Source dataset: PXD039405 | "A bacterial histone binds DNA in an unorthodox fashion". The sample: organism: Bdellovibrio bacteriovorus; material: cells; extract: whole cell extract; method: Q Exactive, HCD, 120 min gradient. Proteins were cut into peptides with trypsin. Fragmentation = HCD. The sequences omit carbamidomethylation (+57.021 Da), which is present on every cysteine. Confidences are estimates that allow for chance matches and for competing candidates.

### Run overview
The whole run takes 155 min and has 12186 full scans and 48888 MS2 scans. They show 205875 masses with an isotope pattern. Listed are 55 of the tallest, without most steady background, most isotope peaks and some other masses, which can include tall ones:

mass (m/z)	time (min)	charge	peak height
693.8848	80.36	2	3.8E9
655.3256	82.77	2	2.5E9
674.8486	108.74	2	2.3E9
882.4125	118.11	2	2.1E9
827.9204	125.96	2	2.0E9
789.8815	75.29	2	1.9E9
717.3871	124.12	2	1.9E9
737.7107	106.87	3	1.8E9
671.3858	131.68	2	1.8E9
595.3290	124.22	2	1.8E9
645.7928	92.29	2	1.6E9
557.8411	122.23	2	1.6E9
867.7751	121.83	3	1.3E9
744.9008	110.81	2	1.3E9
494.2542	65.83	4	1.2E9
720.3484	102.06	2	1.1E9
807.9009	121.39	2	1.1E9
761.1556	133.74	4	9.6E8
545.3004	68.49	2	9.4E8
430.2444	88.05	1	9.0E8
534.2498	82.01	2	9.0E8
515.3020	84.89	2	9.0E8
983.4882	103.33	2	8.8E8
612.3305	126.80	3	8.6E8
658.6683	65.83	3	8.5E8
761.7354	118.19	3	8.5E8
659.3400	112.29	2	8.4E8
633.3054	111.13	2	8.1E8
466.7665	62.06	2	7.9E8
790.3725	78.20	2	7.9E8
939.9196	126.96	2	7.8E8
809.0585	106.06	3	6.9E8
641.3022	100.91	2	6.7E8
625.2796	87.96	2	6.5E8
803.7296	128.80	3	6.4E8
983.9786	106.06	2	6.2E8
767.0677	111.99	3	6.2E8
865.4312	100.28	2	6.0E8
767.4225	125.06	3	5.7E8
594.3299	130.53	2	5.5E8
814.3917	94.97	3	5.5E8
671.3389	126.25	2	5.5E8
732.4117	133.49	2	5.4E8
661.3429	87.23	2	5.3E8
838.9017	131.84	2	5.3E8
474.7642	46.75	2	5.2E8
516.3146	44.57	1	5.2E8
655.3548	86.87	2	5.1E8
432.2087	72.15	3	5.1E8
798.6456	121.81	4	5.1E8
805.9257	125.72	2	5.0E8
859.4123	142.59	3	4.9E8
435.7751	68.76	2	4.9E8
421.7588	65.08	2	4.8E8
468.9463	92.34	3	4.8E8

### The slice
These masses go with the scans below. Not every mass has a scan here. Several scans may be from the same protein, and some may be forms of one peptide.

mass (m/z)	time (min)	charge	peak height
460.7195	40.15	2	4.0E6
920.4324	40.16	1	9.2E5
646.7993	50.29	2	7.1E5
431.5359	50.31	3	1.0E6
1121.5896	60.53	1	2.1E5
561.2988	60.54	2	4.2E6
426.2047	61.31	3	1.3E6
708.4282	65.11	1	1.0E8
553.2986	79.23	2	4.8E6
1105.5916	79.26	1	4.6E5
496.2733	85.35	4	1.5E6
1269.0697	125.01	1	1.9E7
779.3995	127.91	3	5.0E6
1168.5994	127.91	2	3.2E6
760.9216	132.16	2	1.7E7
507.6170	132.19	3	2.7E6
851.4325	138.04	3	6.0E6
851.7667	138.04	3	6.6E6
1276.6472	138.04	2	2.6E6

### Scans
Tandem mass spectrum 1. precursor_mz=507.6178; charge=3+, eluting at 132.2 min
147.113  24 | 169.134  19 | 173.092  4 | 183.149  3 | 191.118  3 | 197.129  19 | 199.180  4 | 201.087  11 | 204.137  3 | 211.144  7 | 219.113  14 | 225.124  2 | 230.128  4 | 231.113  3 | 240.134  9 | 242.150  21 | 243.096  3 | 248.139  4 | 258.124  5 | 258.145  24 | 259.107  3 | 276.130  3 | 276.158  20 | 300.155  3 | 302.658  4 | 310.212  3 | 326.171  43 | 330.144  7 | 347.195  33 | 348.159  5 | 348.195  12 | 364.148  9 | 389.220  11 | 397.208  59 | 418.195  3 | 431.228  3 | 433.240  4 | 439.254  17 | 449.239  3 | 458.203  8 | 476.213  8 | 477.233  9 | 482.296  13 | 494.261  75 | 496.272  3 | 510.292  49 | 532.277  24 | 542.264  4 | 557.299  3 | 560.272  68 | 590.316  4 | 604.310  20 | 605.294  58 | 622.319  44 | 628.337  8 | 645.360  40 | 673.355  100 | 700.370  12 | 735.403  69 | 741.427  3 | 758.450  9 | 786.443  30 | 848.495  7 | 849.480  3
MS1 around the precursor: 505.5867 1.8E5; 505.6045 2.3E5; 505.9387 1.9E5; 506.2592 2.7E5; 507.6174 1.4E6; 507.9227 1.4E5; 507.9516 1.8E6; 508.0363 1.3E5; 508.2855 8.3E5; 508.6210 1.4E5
Peak labels: 147.113 = y1; 276.158 = y2; 347.195 = y3; 494.261 = y4; 622.319 = y5; 735.403 = y6; 848.495 = y7; 211.144 = b2; 310.212 = b3; 439.254 = b4; 510.292 = b5; 673.355 = b6; 786.443 = b7; 258.145 = y2-H2O; 477.233 = y4-NH3; 604.310 = y5-H2O; 605.294 = y5-NH3; 302.658 = y5-H2O²⁺; 183.149 = a2; 482.296 = a5; 645.360 = a6; 169.134 = PV-CO internal; 173.092 = EA-CO internal; 191.118 = FA-CO internal; 197.129 = PV internal; 201.087 = EA internal; 219.113 = FA internal; 242.150 = LQ internal; 300.155 = VEA internal; 326.171 = PVE internal; 348.195 = AYI internal; 364.148 = EAY internal; 389.220 = LQF internal; 397.208 = PVEA internal; 476.213 = QFAE internal; 560.272 = PVEAY internal
Potential peptides:
  IPVEAYILQFAEK, 99%
Protein: HD-GYP domain-containing protein (Bd1762, Q6MM79)

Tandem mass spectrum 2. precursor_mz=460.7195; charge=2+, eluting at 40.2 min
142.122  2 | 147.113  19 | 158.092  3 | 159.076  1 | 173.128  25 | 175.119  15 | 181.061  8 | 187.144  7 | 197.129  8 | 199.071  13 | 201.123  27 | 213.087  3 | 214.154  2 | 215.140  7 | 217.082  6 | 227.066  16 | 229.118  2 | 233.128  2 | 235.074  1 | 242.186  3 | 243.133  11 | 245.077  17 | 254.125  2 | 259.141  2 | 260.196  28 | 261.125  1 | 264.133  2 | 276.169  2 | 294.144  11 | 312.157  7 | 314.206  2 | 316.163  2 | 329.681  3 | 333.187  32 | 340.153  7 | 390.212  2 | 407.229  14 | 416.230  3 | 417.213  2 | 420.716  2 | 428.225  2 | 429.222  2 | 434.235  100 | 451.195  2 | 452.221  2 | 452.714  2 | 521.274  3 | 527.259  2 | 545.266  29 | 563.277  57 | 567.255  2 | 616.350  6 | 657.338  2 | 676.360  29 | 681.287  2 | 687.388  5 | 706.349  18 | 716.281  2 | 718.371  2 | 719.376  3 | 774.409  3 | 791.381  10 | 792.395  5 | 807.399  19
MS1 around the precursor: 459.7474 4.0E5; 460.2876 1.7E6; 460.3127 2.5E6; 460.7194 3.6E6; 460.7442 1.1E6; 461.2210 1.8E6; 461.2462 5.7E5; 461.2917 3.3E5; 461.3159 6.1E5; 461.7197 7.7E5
Peak labels: 175.119 = y1; 276.169 = y2; 333.187 = y3; 434.235 = y4; 563.277 = y5; 676.360 = y6; 791.381 = y7; 245.077 = b2; 158.092 = y1-NH3; 259.141 = y2-NH3; 316.163 = y3-NH3; 417.213 = y4-NH3; 545.266 = y5-H2O; 329.681 = y6-H2O²⁺; 227.066 = b2-H2O; 340.153 = b3-H2O; 217.082 = a2; 159.076 = TG internal; 201.123 = DL-CO internal; 229.118 = DL internal; 243.133 = LE internal
Potential peptides:
  EDLETGTR, 99%
Protein: Dihydroorotase (pyrC, Q6MJT0)
Probable second peptide in the scan: ITGQNPYK, 2+, precursor 460.75. Ions: 147.113 = y1; 215.140 = b2; 407.229 = y3; 521.274 = y4; 706.349 = y6; 807.399 = y7

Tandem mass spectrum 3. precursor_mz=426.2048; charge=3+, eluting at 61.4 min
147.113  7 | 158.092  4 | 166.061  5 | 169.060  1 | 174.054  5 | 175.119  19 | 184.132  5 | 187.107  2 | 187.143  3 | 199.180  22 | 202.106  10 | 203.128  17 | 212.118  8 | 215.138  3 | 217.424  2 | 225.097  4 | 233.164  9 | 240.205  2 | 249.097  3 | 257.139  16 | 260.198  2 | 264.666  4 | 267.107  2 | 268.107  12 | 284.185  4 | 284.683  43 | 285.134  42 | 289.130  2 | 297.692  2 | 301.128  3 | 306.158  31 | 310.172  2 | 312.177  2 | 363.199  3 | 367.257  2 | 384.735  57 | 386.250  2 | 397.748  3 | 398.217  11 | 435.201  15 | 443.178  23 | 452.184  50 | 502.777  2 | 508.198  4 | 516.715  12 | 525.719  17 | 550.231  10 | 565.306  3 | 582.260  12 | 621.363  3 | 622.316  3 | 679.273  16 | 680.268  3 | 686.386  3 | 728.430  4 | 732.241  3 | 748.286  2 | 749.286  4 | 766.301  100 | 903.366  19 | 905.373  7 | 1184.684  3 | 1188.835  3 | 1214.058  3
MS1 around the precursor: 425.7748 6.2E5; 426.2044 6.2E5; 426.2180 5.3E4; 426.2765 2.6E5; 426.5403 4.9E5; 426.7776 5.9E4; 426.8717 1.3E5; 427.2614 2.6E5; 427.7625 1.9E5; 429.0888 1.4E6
Peak labels: 175.119 = y1; 306.158 = y2; 435.201 = y3; 550.231 = y4; 679.273 = y5; 766.301 = y6; 903.366 = y7; 452.184 = y7²⁺; 525.719 = y8²⁺; 582.260 = y9²⁺; 158.092 = y1-NH3; 289.130 = y2-NH3; 267.107 = y4-NH3²⁺; 748.286 = y6-H2O; 749.286 = y6-NH3; 443.178 = y7-H2O²⁺; 516.715 = y8-H2O²⁺; 199.180 = a2; 225.097 = HS internal; 257.139 = FH-CO internal; 285.134 = FH internal; 398.217 = IFH internal
Potential peptides:
  IIFHSEDEMR, 99%
Protein: Dihydroorotase (pyrC, Q6MJT0)

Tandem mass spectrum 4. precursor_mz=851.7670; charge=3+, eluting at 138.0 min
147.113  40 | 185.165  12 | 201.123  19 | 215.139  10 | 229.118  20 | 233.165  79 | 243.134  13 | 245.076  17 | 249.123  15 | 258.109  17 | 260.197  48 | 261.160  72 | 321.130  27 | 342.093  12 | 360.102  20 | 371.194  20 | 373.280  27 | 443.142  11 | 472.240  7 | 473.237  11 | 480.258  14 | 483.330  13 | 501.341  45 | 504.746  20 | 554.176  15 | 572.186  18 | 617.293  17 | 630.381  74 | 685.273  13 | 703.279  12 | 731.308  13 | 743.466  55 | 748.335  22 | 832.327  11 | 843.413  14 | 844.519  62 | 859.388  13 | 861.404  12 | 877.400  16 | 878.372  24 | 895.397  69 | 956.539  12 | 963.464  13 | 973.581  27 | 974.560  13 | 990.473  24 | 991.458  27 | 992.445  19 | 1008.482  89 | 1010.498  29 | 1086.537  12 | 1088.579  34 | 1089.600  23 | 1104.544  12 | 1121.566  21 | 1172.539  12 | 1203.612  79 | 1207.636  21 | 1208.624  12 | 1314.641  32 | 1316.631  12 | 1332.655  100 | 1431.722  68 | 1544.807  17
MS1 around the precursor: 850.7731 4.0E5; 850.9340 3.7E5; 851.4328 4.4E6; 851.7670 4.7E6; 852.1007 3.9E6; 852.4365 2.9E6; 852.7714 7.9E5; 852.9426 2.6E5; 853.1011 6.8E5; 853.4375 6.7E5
Peak labels: 147.113 = y1; 260.197 = y2; 373.280 = y3; 501.341 = y4; 630.381 = y5; 743.466 = y6; 844.519 = y7; 1088.579 = y9; 1203.612 = y10; 1332.655 = y11; 1431.722 = y12; 1544.807 = y13; 261.160 = b2; 895.397 = b9; 1008.482 = b10; 1121.566 = b11; 483.330 = y4-H2O; 956.539 = y8-NH3; 1314.641 = y11-H2O; 878.372 = b9-NH3; 990.473 = b10-H2O; 991.458 = b10-NH3; 1104.544 = b11-NH3; 233.165 = a2; 201.123 = VE-CO internal; 215.139 = TL internal; 229.118 = VE internal; 243.134 = LE internal; 245.076 = ED internal; 258.109 = EQ internal; 342.093 = EDD-H2O internal; 360.102 = EDD internal; 371.194 = LEQ internal; 472.240 = TLEQ internal
Potential peptides:
  IFMGSSTGNLLVEDDETLEQILK selected as M+1, 99%
Protein: Dihydroorotase (pyrC, Q6MJT0)

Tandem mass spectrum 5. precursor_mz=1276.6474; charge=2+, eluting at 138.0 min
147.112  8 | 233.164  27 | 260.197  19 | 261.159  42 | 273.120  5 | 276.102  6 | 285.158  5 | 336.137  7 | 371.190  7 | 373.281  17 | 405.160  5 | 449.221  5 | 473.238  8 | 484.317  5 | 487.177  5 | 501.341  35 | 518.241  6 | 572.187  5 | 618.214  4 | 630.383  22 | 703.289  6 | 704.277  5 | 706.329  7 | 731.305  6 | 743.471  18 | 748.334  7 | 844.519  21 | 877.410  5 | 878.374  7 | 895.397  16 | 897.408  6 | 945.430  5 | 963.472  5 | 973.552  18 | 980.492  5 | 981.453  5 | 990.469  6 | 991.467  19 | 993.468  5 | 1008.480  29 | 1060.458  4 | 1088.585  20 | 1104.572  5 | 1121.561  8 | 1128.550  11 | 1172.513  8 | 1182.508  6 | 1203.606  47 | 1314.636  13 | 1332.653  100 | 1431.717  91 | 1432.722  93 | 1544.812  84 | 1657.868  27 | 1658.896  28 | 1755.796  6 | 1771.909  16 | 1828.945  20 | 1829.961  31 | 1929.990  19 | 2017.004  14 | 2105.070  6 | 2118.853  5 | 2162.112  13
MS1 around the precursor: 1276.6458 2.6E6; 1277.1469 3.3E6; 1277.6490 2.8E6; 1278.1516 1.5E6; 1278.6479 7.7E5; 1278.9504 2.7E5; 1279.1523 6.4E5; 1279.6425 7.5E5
Peak labels: 147.112 = y1; 260.197 = y2; 373.281 = y3; 501.341 = y4; 630.383 = y5; 743.471 = y6; 844.519 = y7; 973.552 = y8; 1088.585 = y9; 1203.606 = y10; 1332.653 = y11; 1431.717 = y12; 1544.812 = y13; 1657.868 = y14; 1771.909 = y15; 1828.945 = y16; 1929.990 = y17; 2017.004 = y18; 261.159 = b2; 449.221 = b4; 895.397 = b9; 1008.480 = b10; 1121.561 = b11; 484.317 = y4-NH3; 1314.636 = y11-H2O; 518.241 = b5-H2O; 706.329 = b7-H2O; 878.374 = b9-NH3; 990.469 = b10-H2O; 991.467 = b10-NH3; 233.164 = a2; 273.120 = TGN internal; 276.102 = MGS internal; 285.158 = GNL internal; 336.137 = FMG internal; 371.190 = LEQ internal; 1432.722 = y12+i; 1829.961 = y16+i
Potential peptides:
  IFMGSSTGNLLVEDDETLEQILK, 99%
Protein: Dihydroorotase (pyrC, Q6MJT0)

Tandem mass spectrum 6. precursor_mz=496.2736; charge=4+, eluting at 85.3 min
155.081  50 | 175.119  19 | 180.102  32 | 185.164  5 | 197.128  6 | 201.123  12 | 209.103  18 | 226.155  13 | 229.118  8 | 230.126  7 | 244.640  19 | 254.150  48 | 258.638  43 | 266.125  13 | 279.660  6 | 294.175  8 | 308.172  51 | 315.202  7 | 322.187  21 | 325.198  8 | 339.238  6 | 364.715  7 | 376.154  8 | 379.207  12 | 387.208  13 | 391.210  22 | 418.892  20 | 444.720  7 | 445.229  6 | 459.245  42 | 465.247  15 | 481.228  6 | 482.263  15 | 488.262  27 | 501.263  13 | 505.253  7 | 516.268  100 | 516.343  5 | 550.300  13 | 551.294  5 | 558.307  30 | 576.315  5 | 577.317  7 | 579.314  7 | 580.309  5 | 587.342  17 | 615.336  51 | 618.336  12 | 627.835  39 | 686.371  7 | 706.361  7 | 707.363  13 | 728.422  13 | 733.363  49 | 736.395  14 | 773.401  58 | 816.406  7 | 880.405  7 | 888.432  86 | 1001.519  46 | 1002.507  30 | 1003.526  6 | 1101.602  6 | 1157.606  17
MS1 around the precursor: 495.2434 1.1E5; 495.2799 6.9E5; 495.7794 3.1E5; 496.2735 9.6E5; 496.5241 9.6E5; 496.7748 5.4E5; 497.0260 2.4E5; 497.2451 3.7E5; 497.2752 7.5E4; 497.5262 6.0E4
Peak labels: 175.119 = y1; 322.187 = y2; 459.245 = y3; 230.126 = y3²⁺; 558.307 = y4; 279.660 = y4²⁺; 686.371 = y5; 773.401 = y6; 387.208 = y6²⁺; 888.432 = y7; 444.720 = y7²⁺; 1001.519 = y8; 501.263 = y8²⁺; 1157.606 = y10; 579.314 = y10²⁺; 627.835 = y11²⁺; 418.892 = y11³⁺; 209.103 = b2; 266.125 = b3; 379.207 = b4; 516.268 = b5; 258.638 = b5²⁺; 615.336 = b6; 308.172 = b6²⁺; 728.422 = b7; 364.715 = b7²⁺; 587.342 = a6; 155.081 = PG internal; 201.123 = ID-CO internal; 229.118 = ID internal; 254.150 = PGV internal; 445.229 = HGLH internal; 482.263 = PGVID internal
Potential peptides:
  AHGLHVLPGVIDSQVHFR, 99%
Protein: Dihydroorotase (pyrC, Q6MJT0)

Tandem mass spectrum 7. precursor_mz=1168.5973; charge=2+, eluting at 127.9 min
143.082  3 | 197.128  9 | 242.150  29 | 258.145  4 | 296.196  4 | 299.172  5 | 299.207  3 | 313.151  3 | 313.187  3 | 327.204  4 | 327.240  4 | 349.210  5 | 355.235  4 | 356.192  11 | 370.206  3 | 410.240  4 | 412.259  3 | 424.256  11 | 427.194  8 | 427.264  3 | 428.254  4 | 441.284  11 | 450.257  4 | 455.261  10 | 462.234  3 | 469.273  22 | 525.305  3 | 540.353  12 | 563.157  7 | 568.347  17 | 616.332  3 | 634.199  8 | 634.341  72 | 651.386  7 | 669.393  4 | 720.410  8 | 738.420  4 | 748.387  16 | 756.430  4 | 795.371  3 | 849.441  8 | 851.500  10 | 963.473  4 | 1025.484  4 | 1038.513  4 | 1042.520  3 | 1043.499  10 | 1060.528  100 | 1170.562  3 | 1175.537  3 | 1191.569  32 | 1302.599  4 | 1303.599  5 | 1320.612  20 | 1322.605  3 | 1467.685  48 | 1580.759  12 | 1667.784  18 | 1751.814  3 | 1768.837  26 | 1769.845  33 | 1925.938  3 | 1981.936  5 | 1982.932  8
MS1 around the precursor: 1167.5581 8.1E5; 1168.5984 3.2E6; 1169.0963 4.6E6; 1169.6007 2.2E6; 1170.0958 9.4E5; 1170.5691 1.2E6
Peak labels: 349.210 = y3; 450.257 = y4; 634.341 = y6; 748.387 = y7; 849.441 = y8; 963.473 = y9; 1060.528 = y10; 1191.569 = y11; 1320.612 = y12; 1467.685 = y13; 1580.759 = y14; 1667.784 = y15; 1768.837 = y16; 1981.936 = y19; 143.082 = b2; 242.150 = b3; 355.235 = b4; 412.259 = b5; 469.273 = b6; 568.347 = b7; 669.393 = b8; 756.430 = b9; 616.332 = y6-H2O; 1042.520 = y10-H2O; 1043.499 = y10-NH3; 1302.599 = y12-H2O; 1303.599 = y12-NH3; 1751.814 = y16-NH3; 651.386 = b8-H2O; 738.420 = b9-H2O; 851.500 = b10-H2O; 327.240 = a4; 441.284 = a6; 540.353 = a7; 258.145 = GVT internal; 313.151 = PNT internal; 327.204 = VLGG internal; 427.194 = PNTN internal; 1769.845 = y16+i; 1982.932 = y19+i
Potential peptides:
  AAVLGGVTSIFEMPNTNPSTTTK, 99%
Protein: Dihydroorotase (pyrC, Q6MJT0)

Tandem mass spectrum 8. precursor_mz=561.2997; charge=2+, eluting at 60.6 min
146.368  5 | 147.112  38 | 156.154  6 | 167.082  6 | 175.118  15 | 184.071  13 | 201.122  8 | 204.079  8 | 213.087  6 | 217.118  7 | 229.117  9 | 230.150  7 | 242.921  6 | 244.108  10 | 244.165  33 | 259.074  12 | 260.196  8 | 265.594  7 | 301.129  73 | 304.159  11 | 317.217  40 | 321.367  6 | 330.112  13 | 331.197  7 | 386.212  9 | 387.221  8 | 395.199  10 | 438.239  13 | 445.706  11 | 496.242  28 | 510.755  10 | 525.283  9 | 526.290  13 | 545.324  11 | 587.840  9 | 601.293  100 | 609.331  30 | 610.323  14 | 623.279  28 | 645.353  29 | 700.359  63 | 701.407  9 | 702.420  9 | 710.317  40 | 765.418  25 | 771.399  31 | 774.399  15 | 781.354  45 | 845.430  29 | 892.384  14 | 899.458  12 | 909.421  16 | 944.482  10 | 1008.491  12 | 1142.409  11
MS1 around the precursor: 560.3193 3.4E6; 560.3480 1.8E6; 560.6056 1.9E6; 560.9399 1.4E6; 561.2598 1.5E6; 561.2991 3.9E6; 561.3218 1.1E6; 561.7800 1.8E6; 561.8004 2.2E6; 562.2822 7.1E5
Peak labels: 147.112 = y1; 395.199 = y3; 496.242 = y4; 609.331 = y5; 765.418 = y7; 1008.491 = y9; 229.117 = b2; 230.150 = y2-CH4SO; 331.197 = y3-CH4SO; 545.324 = y5-CH4SO; 438.239 = y8-H2O²⁺; 201.122 = a2
Potential peptides:
  IDQGVLTTM(ox)K, 99%
Protein: HD-GYP domain-containing protein (Bd1762, Q6MM79)

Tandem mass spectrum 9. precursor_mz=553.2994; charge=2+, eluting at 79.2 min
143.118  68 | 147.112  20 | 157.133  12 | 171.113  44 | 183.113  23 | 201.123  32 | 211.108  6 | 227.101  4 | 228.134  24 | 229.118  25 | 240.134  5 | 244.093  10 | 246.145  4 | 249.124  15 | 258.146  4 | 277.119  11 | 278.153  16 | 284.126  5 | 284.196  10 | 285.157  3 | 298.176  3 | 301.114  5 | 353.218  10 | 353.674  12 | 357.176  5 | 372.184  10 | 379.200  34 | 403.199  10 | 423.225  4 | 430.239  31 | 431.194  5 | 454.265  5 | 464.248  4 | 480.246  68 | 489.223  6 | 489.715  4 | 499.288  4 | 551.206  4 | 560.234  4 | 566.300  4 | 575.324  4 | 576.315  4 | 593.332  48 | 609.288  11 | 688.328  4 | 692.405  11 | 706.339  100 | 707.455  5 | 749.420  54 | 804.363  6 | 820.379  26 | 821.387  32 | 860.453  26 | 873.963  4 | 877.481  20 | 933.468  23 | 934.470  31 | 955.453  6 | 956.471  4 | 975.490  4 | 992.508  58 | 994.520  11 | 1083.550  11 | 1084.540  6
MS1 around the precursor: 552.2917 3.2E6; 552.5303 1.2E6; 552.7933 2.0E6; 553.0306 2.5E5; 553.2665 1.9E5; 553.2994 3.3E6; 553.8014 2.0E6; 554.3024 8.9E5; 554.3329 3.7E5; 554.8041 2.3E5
Against scan 8, the neutral mass is about 16.00 Da lighter. Recurring here: that scan's b2 and y1. Moved by the same mass: scan 8's y3 to 379.200, y4 to 480.246, y5 to 593.332, y7 to 749.420, y9 to 992.508.
Peak labels: 147.112 = y1; 278.153 = y2; 379.200 = y3; 480.246 = y4; 593.332 = y5; 692.405 = y6; 749.420 = y7; 877.481 = y8; 992.508 = y9; 229.118 = b2; 357.176 = b3; 575.324 = y5-H2O; 860.453 = y8-NH3; 430.239 = y8-H2O²⁺; 211.108 = b2-H2O; 201.123 = a2; 244.093 = DQ internal; 285.157 = QGV internal; 301.114 = DQG internal
Potential peptides:
  IDQGVLTTMK, 99%
Protein: HD-GYP domain-containing protein (Bd1762, Q6MM79)

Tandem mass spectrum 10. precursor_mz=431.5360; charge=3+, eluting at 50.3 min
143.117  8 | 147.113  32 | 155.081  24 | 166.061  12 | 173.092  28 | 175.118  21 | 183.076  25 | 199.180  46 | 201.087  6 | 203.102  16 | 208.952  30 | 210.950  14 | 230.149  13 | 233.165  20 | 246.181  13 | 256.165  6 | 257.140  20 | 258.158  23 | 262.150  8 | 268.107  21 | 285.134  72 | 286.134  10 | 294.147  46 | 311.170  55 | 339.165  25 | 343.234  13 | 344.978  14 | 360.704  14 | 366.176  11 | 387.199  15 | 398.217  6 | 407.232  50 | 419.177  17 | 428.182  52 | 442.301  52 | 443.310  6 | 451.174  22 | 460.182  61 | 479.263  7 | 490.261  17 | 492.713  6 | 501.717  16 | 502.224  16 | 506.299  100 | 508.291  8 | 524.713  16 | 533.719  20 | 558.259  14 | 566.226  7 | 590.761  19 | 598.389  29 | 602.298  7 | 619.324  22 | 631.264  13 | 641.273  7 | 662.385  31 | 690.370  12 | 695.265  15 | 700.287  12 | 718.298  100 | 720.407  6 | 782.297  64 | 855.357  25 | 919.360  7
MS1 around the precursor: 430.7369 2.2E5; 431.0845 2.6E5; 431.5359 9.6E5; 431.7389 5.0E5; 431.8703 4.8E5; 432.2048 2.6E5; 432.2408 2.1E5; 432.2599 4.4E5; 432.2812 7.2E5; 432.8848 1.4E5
Against scan 3, this peptide measures about 15.99 Da heavier. The peaks in common include that scan's y1. Shifted by that mass, divided by the ion's charge: scan 3's y4 to 566.226, y5 to 695.265, y6 to 782.297, y7 to 919.360, y7²⁺ to 460.182.
Peak labels: 175.118 = y1; 566.226 = y4; 695.265 = y5; 782.297 = y6; 919.360 = y7; 460.182 = y7²⁺; 533.719 = y8²⁺; 258.158 = y2-CH4SO; 387.199 = y3-CH4SO; 502.224 = y4-CH4SO; 631.264 = y5-CH4SO; 718.298 = y6-CH4SO; 855.357 = y7-CH4SO; 428.182 = y7-CH4SO²⁺; 451.174 = y7-H2O²⁺; 501.717 = y8-CH4SO²⁺; 524.713 = y8-H2O²⁺; 199.180 = a2
Potential peptides:
  IIFHSEDEM(ox)R, 99%
Protein: Dihydroorotase (pyrC, Q6MJT0)

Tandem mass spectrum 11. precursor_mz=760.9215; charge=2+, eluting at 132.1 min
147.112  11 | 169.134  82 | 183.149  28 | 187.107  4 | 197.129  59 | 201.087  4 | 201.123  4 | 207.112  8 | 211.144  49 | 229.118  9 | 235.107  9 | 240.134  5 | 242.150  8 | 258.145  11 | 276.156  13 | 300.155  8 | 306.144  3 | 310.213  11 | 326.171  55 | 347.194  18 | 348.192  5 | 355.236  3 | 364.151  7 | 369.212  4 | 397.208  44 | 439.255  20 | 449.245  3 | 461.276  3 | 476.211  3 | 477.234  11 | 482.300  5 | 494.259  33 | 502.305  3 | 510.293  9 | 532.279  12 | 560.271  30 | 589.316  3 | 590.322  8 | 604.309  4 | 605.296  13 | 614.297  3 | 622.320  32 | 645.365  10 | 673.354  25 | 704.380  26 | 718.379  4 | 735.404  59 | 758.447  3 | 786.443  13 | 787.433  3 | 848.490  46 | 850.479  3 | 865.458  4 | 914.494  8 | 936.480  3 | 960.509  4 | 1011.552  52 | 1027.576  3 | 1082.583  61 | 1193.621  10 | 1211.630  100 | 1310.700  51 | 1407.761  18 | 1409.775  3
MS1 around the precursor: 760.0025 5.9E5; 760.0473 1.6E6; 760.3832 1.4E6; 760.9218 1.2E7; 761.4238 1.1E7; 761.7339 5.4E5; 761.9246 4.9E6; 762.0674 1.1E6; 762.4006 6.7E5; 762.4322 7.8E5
Same neutral mass as scan 1, at another charge and at about the same time. The peaks in common include that scan's b7, y1, y2, y3, y4, y5, y6 and y7.
Peak labels: 147.112 = y1; 276.156 = y2; 347.194 = y3; 494.259 = y4; 622.320 = y5; 735.404 = y6; 848.490 = y7; 1011.552 = y8; 1082.583 = y9; 1211.630 = y10; 1310.700 = y11; 1407.761 = y12; 704.380 = y12²⁺; 211.144 = b2; 310.213 = b3; 439.255 = b4; 510.293 = b5; 673.354 = b6; 786.443 = b7; 1027.576 = b9; 258.145 = y2-H2O; 477.234 = y4-NH3; 604.309 = y5-H2O; 605.296 = y5-NH3; 718.379 = y6-NH3; 1193.621 = y10-H2O; 183.149 = a2; 482.300 = a5; 645.365 = a6; 758.447 = a7; 169.134 = PV-CO internal; 197.129 = PV internal; 201.087 = EA internal; 201.123 = VE-CO internal; 207.112 = AY-CO internal; 229.118 = VE internal; 235.107 = AY internal; 242.150 = LQ internal; 300.155 = VEA internal; 326.171 = PVE internal; 348.192 = AYI internal; 355.236 = ILQ internal; 364.151 = EAY internal; 397.208 = PVEA internal; 461.276 = AYIL internal; 476.211 = QFAE internal; 502.305 = ILQF internal; 560.271 = PVEAY internal
Potential peptides:
  IPVEAYILQFAEK, 99%
Protein: HD-GYP domain-containing protein (Bd1762, Q6MM79)

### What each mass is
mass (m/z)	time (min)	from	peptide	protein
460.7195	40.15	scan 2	EDLETGTR	pyrC
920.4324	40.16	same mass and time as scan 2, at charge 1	EDLETGTR	pyrC
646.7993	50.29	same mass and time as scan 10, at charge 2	IIFHSEDEM(ox)R	pyrC
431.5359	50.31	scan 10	IIFHSEDEM(ox)R	pyrC
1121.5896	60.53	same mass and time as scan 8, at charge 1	IDQGVLTTM(ox)K	HD-GYP domain-containing protein (Q6MM79)
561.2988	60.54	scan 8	IDQGVLTTM(ox)K	HD-GYP domain-containing protein (Q6MM79)
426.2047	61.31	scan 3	IIFHSEDEMR	pyrC
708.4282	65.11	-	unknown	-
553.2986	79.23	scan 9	IDQGVLTTMK	HD-GYP domain-containing protein (Q6MM79)
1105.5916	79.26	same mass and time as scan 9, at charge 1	IDQGVLTTMK	HD-GYP domain-containing protein (Q6MM79)
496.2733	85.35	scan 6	AHGLHVLPGVIDSQVHFR	pyrC
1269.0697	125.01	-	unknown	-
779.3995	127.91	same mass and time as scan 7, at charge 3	AAVLGGVTSIFEMPNTNPSTTTK	pyrC
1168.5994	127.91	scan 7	AAVLGGVTSIFEMPNTNPSTTTK	pyrC
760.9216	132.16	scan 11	IPVEAYILQFAEK	HD-GYP domain-containing protein (Q6MM79)
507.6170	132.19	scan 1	IPVEAYILQFAEK	HD-GYP domain-containing protein (Q6MM79)
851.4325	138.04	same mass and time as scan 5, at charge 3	IFMGSSTGNLLVEDDETLEQILK	pyrC
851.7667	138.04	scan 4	IFMGSSTGNLLVEDDETLEQILK selected as M+1	pyrC
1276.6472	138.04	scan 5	IFMGSSTGNLLVEDDETLEQILK	pyrC

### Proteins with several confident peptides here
- Scans 1, 8, 9 and 11: 2 peptides of HD-GYP domain-containing protein (Bd1762, Q6MM79). These scans cover residues 398-420 of its 457 residues.
- Scans 2, 3, 4, 5, 6, 7 and 10: 5 peptides of Dihydroorotase (pyrC, Q6MJT0). These scans cover residues 56-73, 81-111, 157-179 and 185-194 of its 451 residues.